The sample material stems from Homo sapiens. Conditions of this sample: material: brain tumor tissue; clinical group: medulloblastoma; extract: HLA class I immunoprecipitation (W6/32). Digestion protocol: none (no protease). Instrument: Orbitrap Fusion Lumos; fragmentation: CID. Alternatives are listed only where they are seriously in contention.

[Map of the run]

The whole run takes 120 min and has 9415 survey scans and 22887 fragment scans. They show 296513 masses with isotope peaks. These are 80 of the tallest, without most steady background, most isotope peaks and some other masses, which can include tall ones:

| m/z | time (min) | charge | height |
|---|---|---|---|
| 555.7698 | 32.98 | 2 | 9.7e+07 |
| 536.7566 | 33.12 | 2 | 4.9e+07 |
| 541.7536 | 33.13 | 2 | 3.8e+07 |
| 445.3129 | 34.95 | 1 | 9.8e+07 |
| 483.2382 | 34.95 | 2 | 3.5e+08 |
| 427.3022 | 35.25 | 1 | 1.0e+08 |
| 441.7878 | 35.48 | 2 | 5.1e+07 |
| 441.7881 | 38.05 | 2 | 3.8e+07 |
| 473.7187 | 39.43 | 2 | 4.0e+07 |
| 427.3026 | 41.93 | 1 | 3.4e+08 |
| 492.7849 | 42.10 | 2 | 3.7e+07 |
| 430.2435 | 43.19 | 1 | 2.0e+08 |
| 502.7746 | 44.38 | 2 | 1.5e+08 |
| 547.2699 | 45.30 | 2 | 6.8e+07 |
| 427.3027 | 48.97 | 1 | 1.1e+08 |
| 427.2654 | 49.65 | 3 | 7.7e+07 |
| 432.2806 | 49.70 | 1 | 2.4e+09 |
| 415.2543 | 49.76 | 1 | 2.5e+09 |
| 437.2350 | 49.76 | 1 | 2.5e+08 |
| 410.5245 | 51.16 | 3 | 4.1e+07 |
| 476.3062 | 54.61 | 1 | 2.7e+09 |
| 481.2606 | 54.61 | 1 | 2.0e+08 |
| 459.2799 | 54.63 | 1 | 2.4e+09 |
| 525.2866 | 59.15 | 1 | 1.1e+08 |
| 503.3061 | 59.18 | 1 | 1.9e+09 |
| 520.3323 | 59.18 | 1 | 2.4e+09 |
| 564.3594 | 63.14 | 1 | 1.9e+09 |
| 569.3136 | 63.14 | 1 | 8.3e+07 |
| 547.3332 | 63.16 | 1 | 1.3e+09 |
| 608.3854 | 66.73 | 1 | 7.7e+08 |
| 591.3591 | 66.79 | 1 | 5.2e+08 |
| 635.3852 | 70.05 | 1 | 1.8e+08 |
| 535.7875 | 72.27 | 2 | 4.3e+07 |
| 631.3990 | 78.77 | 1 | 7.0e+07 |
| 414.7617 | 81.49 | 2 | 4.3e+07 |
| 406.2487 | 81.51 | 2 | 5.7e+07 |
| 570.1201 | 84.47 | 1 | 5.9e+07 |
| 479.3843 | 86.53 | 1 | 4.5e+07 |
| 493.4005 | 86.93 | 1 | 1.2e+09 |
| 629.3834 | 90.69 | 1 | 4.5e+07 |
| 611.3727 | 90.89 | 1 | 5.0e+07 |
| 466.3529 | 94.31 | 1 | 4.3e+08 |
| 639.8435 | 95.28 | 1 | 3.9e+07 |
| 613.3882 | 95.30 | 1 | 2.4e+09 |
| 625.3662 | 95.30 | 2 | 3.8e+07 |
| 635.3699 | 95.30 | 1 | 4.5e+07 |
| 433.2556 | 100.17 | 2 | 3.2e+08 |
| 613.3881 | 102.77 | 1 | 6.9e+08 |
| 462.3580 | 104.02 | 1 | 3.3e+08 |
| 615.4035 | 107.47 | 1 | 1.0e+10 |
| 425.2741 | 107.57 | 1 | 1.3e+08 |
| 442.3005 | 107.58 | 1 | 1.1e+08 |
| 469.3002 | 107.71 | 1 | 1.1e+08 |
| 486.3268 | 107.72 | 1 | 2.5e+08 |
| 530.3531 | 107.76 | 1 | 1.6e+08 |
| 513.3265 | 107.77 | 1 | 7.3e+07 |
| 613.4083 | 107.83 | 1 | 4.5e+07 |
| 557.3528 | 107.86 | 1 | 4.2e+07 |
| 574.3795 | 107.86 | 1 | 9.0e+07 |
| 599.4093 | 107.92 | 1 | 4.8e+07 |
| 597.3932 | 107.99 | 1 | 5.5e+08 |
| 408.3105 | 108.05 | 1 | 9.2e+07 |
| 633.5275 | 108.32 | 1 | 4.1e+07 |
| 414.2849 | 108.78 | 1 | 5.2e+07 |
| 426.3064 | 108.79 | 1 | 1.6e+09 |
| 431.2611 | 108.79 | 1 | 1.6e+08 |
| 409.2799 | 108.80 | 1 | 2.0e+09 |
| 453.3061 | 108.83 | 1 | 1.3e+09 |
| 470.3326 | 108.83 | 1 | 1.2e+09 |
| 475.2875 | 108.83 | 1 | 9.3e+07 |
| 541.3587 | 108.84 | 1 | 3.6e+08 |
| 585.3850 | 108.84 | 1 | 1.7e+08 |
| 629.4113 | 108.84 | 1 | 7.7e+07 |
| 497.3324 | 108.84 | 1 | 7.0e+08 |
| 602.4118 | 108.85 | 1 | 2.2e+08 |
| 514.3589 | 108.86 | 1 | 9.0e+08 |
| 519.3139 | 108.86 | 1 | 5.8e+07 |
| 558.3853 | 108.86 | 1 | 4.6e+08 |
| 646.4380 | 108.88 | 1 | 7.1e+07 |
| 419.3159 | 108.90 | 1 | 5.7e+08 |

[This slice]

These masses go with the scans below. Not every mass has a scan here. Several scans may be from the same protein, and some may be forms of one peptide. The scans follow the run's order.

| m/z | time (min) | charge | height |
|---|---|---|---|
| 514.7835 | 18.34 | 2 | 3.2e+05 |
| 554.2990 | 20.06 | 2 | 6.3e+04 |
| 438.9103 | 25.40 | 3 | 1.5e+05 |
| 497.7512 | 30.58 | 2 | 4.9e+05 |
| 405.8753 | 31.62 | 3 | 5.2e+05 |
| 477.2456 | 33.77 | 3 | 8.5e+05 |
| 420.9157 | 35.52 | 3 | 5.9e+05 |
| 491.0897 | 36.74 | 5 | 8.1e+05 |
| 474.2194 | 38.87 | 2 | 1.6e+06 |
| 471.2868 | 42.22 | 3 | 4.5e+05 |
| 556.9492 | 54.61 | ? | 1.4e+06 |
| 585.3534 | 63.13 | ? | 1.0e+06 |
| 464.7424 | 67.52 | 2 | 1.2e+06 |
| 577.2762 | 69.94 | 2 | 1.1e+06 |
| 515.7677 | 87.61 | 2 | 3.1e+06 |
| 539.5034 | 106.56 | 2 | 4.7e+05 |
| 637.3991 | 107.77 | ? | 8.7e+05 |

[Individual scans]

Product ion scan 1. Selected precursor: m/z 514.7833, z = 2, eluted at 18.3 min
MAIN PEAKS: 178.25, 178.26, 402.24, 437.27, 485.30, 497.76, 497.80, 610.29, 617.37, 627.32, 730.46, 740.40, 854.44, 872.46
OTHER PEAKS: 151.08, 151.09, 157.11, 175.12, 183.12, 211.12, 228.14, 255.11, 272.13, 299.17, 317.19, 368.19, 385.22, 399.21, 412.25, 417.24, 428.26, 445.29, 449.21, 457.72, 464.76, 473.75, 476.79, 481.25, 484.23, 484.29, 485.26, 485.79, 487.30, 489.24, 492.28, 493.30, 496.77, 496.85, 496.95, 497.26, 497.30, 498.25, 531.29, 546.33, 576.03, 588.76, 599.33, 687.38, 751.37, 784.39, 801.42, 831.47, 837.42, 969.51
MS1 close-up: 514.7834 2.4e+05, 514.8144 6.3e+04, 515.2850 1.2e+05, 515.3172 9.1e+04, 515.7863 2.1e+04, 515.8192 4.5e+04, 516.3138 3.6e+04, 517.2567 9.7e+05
First choice: RANGVEINR (99%)
From: Pre-mRNA-processing factor 6 (PRPF6, O94906)
Fragment assignments: 627.32 = b6; 402.24 = y3; 854.44 = b8; 610.29 = b6-NH3; 872.46 = y8; 740.40 = b7; 175.12 = y1; 801.42 = y7; 385.22 = y3-NH3; 481.25 = b5-NH3; 837.42 = b8-NH3; 272.13 = y2-NH3; 599.33 = a6; 687.38 = y6; 784.39 = y7-NH3; 228.14 = b2; 399.21 = b4; 157.11 = y1-H2O; 211.12 = b2-NH3; 531.29 = y4

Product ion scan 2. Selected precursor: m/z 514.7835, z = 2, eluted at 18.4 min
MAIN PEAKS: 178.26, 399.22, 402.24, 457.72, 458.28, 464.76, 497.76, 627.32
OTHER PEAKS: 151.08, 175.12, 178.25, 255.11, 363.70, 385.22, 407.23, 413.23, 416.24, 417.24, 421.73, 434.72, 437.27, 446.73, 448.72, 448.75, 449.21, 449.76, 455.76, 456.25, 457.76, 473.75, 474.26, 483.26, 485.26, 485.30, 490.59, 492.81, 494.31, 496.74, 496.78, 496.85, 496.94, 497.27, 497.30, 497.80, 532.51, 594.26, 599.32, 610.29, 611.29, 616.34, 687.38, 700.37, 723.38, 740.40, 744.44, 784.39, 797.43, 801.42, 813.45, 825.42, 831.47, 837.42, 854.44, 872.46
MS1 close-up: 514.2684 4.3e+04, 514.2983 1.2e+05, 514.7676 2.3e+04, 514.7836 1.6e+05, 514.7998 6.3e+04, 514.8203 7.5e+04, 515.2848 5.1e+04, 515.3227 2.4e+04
Same precursor as scan 1 and at about the same time. Shared peaks include scan 1's b6, b7, b8, y1, y3, y6, y7 and y8.
First choice: RANGVEINR (99%)
From: Pre-mRNA-processing factor 6 (PRPF6, O94906)
Fragment assignments: 627.32 = b6; 402.24 = y3; 854.44 = b8; 610.29 = b6-NH3; 872.46 = y8; 175.12 = y1; 740.40 = b7; 385.22 = y3-NH3; 801.42 = y7; 837.42 = b8-NH3; 599.32 = a6; 784.39 = y7-NH3; 723.38 = b7-NH3; 687.38 = y6

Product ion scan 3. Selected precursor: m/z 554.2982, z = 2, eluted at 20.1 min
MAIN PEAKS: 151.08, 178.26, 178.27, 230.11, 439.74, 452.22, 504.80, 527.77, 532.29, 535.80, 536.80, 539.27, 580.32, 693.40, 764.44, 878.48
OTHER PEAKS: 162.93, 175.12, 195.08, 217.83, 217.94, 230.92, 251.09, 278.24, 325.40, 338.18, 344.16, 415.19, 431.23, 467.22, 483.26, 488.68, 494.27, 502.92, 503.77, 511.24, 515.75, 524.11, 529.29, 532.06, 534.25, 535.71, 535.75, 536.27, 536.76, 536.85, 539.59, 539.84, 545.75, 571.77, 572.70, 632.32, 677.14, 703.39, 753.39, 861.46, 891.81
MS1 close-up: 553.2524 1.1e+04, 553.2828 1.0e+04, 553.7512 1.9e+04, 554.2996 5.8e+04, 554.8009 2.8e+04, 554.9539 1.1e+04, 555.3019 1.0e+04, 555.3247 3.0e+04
First choice: TQNALKNYR (99%)
From: Trafficking protein particle complex subunit 11 (TRAPPC11, Q7Z392)
Fragment assignments: 878.48 = y7; 693.40 = y5; 580.32 = y4; 452.22 = y3; 764.44 = y6; 439.74 = y7++; 230.11 = b2; 415.19 = b4; 861.46 = y7-NH3; 431.23 = y7-NH3++; 338.18 = y2; 753.39 = b7-NH3; 503.77 = y8++; 344.16 = b3; 175.12 = y1

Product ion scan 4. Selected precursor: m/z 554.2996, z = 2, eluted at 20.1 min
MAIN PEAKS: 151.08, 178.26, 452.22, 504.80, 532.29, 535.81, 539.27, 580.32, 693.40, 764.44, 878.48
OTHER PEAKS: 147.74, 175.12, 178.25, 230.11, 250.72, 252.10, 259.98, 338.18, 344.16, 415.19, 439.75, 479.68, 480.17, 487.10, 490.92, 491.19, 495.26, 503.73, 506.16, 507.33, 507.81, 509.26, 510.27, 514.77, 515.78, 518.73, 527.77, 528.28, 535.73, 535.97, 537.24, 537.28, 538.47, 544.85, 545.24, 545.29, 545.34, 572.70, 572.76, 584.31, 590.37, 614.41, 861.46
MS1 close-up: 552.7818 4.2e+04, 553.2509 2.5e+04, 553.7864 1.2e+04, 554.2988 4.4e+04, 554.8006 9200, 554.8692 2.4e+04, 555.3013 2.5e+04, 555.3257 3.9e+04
The same precursor as scan 3 and at about the same time. Shared peaks include scan 3's y1, y2, y3, y4, y5, y6, y7 and y7++.
First choice: TQNALKNYR (99%)
From: Trafficking protein particle complex subunit 11 (TRAPPC11, Q7Z392)
Fragment assignments: 878.48 = y7; 580.32 = y4; 452.22 = y3; 693.40 = y5; 764.44 = y6; 528.28 = b5; 545.29 = prec-H2O++; 230.11 = b2; 439.75 = y7++; 495.26 = y8-NH3++; 415.19 = b4; 338.18 = y2; 861.46 = y7-NH3; 510.27 = b5-H2O; 344.16 = b3; 175.12 = y1

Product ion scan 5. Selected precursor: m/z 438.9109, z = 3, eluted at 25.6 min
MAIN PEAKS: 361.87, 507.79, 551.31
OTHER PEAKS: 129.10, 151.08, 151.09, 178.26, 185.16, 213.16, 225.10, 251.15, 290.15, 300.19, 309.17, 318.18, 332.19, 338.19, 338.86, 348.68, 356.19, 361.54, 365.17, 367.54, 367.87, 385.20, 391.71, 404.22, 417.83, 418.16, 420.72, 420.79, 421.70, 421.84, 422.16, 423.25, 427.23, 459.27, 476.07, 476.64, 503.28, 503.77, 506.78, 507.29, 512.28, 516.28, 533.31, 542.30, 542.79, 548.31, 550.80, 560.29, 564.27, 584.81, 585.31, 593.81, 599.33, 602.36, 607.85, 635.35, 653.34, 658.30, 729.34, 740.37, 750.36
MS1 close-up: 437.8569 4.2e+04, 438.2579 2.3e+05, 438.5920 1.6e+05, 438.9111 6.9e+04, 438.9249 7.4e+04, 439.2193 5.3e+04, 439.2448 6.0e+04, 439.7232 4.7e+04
First choice: KYQIFSGTSKR (90%)
From: N-myc-interactor (NMI, Q13287)
Fragment assignments: 593.81 = y10++; 533.31 = b4; 585.31 = y10-H2O++ M+1; 548.31 = y5; 635.35 = y6; 584.81 = y10-H2O++; 503.77 = y9-NH3++; 512.28 = y9++; 318.18 = y6++; 309.17 = y6-H2O++; 516.28 = b4-NH3; 391.71 = y7++; 503.28 = y9-H2O++

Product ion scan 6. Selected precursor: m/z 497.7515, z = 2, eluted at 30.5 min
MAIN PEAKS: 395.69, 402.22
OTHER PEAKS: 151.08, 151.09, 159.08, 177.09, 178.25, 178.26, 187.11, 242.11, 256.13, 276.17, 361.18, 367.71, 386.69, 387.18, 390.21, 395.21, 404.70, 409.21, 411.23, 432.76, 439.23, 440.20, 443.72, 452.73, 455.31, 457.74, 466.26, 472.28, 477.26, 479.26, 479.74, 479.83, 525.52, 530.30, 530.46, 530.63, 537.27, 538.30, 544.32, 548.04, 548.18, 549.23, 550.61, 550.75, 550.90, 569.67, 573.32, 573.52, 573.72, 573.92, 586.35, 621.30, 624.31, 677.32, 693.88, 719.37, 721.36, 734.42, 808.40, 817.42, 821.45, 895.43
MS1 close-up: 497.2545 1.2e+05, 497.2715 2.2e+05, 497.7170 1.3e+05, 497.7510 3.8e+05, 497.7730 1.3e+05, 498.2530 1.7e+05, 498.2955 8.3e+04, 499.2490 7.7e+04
First choice: VSSPSFTNR (99%)
From: Leucine zipper protein 1 (LUZP1, Q86V48)
Fragment assignments: 395.69 = y7-H2O++; 404.70 = y7++; 721.36 = y6; 808.40 = y7; 361.18 = y6++; 256.13 = b3-H2O; 390.21 = y3; 537.27 = y4; 624.31 = y5; 895.43 = y8; 187.11 = b2

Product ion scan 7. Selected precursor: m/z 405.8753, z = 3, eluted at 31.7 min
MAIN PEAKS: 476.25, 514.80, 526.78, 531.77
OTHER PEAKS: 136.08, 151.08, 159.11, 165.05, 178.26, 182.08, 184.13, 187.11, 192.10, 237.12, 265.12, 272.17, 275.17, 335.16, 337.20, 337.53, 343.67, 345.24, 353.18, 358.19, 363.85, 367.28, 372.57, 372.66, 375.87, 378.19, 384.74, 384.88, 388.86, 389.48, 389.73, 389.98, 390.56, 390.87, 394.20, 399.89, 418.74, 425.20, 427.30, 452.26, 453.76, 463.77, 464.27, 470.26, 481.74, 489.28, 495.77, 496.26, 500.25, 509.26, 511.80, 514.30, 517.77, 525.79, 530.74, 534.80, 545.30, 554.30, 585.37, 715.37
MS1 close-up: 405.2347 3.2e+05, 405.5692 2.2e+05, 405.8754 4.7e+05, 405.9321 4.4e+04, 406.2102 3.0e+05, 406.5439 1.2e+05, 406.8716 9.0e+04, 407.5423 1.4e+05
First choice: YTDRALRASY (99%)
From: Splicing factor ESS-2 homolog (ESS2, Q96DF8)
Fragment assignments: 526.78 = y9++; 476.25 = y8++; 136.08 = Imm-Y; 517.77 = b9++; 509.26 = b9-NH3++; 237.12 = a2; 418.74 = y7++; 265.12 = b2; 496.26 = y4; 182.08 = y1

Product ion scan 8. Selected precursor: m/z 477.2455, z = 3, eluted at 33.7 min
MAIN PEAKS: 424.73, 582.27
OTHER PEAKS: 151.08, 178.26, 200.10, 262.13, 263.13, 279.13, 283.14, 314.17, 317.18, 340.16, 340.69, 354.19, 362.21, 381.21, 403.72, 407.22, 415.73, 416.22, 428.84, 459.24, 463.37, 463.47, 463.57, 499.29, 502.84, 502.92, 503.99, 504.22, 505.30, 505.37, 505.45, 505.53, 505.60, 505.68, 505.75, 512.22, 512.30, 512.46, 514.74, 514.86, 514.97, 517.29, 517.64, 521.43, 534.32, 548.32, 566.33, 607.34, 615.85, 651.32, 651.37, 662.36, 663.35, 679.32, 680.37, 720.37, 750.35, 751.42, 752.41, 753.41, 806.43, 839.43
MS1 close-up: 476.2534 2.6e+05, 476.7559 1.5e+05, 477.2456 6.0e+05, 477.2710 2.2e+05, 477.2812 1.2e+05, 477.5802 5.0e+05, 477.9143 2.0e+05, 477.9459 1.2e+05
First choice: RYFDPANGKFSK (90%)
From: Elongation factor 2 (EEF2, P13639)
Fragment assignments: 582.27 = b4; 424.73 = y8++; 680.37 = y6; 415.73 = y8-H2O++; 416.22 = y8-NH3++; 566.33 = y5; 340.16 = b5++; 663.35 = y6-NH3; 679.32 = b5; 750.35 = b6; 662.36 = y6-H2O; 381.21 = y3; 340.69 = y6++; 283.14 = internal-PAN; 548.32 = y5-H2O

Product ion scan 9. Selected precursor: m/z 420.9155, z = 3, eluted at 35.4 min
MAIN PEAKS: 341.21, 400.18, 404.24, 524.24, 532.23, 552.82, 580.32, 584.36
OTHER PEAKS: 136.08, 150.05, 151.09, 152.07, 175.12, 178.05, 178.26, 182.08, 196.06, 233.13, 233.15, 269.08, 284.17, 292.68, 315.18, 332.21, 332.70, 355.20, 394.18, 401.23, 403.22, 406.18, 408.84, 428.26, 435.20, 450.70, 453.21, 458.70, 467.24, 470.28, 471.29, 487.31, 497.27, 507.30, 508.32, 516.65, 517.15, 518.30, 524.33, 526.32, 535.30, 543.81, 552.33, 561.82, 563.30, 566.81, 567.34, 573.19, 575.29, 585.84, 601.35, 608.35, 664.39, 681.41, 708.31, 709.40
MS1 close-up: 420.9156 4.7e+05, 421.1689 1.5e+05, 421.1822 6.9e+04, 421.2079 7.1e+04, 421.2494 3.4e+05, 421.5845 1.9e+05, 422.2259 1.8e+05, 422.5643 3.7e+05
First choice: RYFLPPGVRR (99%)
From: Acyl-coenzyme A thioesterase 1 (ACOT1, Q86TX2) (or a close relative)
Fragment assignments: 580.32 = b4; 341.21 = y6++; 552.82 = y9++; 584.36 = y5; 467.24 = b3; 175.12 = y1; 332.70 = y6-NH3++; 543.81 = b9++; 552.33 = a4; 567.34 = y5-NH3; 487.31 = y4; 563.30 = b4-NH3; 292.68 = y5++; 471.29 = y8++; 681.41 = y6; 470.28 = y4-NH3; 664.39 = y6-NH3; 136.08 = Imm-Y; 507.30 = internal-PPGVR; 284.17 = y5-NH3++; 535.30 = b9-NH3++

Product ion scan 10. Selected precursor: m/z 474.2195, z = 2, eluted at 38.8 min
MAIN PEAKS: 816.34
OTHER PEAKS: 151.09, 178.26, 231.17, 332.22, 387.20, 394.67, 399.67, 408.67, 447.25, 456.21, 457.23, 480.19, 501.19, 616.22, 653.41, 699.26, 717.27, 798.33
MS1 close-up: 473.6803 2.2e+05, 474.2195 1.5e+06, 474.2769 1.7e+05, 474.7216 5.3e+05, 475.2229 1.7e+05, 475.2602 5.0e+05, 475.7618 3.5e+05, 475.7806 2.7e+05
First choice: SPNSDDTVL (99%)
From: Armadillo repeat-containing X-linked protein 3 (ARMCX3, Q9UH62)
Fragment assignments: 816.34 = b8; 798.33 = b8-H2O; 717.27 = b7; 616.22 = b6; 231.17 = y2; 699.26 = b7-H2O; 447.25 = y4; 501.19 = b5; 332.22 = y3

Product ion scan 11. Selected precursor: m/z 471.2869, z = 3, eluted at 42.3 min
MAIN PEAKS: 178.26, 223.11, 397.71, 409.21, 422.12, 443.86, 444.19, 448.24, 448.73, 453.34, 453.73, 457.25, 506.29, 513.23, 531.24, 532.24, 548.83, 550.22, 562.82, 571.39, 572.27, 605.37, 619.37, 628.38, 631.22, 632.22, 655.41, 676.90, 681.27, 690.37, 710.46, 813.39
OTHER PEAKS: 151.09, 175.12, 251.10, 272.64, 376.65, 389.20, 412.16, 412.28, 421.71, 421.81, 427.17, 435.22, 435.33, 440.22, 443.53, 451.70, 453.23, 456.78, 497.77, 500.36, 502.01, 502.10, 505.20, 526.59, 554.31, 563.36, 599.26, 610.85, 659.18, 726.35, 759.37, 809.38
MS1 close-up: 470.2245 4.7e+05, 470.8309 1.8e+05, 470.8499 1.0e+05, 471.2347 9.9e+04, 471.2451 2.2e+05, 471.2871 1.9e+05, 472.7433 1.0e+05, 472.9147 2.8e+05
First choice: RMFHIRAVILR (99%)
From: HLA class II histocompatibility antigen, DP alpha 1 chain (HLA-DPA1, P20036)
Fragment assignments: 628.38 = y10++; 571.39 = y5; 572.27 = b4; 619.37 = b10++; 506.29 = b8++; 710.46 = y6-NH3; 448.24 = b7-NH3++; 175.12 = y1; 500.36 = y4; 554.31 = b9-NH3++; 610.85 = b10-NH3++; 497.77 = b8-NH3++; 435.22 = b3; 412.28 = y7-NH3++

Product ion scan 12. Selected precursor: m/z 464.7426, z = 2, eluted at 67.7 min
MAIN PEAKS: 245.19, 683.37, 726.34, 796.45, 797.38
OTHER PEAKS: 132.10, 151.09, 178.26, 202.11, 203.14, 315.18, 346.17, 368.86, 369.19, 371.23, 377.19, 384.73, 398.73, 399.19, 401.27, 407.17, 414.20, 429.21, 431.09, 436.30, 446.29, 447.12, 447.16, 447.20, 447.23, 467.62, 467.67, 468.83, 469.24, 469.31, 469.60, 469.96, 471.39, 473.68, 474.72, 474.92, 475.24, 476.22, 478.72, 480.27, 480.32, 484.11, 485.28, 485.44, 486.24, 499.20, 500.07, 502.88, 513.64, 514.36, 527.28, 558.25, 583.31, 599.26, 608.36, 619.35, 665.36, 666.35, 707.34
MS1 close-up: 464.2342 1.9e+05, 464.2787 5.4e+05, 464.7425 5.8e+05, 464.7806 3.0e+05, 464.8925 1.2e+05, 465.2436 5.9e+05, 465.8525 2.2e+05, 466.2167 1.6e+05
First choice: FPTPDPAAL (98%)
From: Histone acetyltransferase p300 (EP300, Q09472) (or a close relative)
Fragment assignments: 797.38 = b8; 726.34 = b7; 558.25 = b5; 371.23 = y4; 203.14 = y2; 132.10 = y1; 666.35 = y7-H2O; 583.31 = y6; 346.17 = b3

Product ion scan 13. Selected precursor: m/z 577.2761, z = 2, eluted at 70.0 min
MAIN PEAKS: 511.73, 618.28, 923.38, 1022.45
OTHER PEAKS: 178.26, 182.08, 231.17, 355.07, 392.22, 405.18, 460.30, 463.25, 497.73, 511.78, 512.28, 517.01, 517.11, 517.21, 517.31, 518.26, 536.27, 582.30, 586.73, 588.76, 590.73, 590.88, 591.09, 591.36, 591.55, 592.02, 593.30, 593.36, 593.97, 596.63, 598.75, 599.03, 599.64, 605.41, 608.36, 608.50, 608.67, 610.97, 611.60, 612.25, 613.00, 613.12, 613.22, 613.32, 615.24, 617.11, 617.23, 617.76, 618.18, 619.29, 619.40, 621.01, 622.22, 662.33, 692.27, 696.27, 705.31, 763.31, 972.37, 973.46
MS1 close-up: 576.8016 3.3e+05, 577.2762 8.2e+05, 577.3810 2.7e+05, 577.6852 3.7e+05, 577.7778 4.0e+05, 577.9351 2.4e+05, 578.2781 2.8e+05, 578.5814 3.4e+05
First choice: YPEEVSSMVL (90%)
From: Heat shock cognate 71 kDa protein (HSPA8, P11142)
Fragment assignments: 1022.45 = b9; 923.38 = b8; 618.28 = b5; 536.27 = y5; 405.18 = internal-VSSM; 705.31 = b6; 231.17 = y2; 518.26 = y5-H2O

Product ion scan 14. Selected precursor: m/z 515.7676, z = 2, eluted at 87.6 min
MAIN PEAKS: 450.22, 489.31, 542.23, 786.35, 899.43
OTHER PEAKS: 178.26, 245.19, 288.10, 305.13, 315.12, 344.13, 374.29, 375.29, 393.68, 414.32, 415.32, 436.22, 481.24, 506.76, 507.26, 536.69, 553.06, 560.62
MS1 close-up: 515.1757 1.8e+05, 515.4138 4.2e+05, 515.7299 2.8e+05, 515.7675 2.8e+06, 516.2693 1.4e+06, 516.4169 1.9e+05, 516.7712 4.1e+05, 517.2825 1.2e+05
First choice: MPDPTPFLL (98%)
From: Coiled-coil domain-containing protein 92 (CCDC92, Q53HC0)
Fragment assignments: 899.43 = b8; 542.23 = b5; 489.31 = y4; 786.35 = b7; 245.19 = y2; 506.76 = prec-H2O++; 344.13 = b3

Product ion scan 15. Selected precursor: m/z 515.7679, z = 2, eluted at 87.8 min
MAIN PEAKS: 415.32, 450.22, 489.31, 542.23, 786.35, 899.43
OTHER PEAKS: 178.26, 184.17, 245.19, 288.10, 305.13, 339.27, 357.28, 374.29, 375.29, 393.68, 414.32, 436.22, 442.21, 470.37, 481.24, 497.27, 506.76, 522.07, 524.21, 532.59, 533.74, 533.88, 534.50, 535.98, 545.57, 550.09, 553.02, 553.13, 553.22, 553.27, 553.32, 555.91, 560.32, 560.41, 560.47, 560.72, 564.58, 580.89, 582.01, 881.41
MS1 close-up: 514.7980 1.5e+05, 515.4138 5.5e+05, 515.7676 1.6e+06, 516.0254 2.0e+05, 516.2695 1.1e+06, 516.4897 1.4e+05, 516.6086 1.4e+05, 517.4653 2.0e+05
Same precursor as scan 14 and at about the same time. Shared peaks include scan 14's b5, b7, b8, y2 and y4.
First choice: MPDPTPFLL (90%)
From: Coiled-coil domain-containing protein 92 (CCDC92, Q53HC0)
Fragment assignments: 899.43 = b8; 542.23 = b5; 489.31 = y4; 786.35 = b7; 245.19 = y2; 506.76 = prec-H2O++; 524.21 = b5-H2O

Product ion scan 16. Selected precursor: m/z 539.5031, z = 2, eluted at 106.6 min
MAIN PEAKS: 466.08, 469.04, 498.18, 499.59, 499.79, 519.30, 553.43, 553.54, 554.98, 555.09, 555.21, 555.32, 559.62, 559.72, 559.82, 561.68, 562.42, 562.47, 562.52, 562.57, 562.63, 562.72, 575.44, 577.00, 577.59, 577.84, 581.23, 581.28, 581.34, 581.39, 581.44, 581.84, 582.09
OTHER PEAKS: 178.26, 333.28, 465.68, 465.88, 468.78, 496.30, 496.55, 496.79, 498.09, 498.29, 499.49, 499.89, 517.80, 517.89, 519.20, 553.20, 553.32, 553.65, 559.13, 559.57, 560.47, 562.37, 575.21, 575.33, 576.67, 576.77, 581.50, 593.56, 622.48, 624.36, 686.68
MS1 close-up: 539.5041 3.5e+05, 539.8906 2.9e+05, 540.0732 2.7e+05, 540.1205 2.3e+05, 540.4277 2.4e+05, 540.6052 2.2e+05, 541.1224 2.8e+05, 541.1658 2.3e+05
First choice: no confident match

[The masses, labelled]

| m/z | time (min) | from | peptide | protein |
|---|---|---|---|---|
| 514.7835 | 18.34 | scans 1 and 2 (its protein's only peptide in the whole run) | RANGVEINR | PRPF6 (rests on one peptide) |
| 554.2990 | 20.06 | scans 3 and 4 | TQNALKNYR | TRAPPC11 |
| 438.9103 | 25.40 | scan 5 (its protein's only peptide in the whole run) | KYQIFSGTSKR | NMI (rests on one peptide) |
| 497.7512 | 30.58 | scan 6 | VSSPSFTNR | LUZP1 |
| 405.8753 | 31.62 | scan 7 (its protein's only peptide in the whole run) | YTDRALRASY | ESS2 (rests on one peptide) |
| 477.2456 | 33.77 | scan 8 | RYFDPANGKFSK | EEF2 |
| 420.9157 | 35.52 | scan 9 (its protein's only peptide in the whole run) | RYFLPPGVRR | ACOT1 (or a close relative) (rests on one peptide) |
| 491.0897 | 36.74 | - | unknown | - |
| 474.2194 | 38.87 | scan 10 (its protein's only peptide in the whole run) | SPNSDDTVL | ARMCX3 (rests on one peptide) |
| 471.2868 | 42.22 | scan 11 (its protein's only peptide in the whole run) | RMFHIRAVILR | HLA-DPA1 (rests on one peptide) |
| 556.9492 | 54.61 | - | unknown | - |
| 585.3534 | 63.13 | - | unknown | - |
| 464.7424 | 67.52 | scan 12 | FPTPDPAAL | EP300 (or a close relative) |
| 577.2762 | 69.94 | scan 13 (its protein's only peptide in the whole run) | YPEEVSSMVL | HSPA8 (rests on one peptide) |
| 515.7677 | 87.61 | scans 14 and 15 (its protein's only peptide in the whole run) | MPDPTPFLL | CCDC92 (rests on one peptide) |
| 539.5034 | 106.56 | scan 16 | unknown | - |
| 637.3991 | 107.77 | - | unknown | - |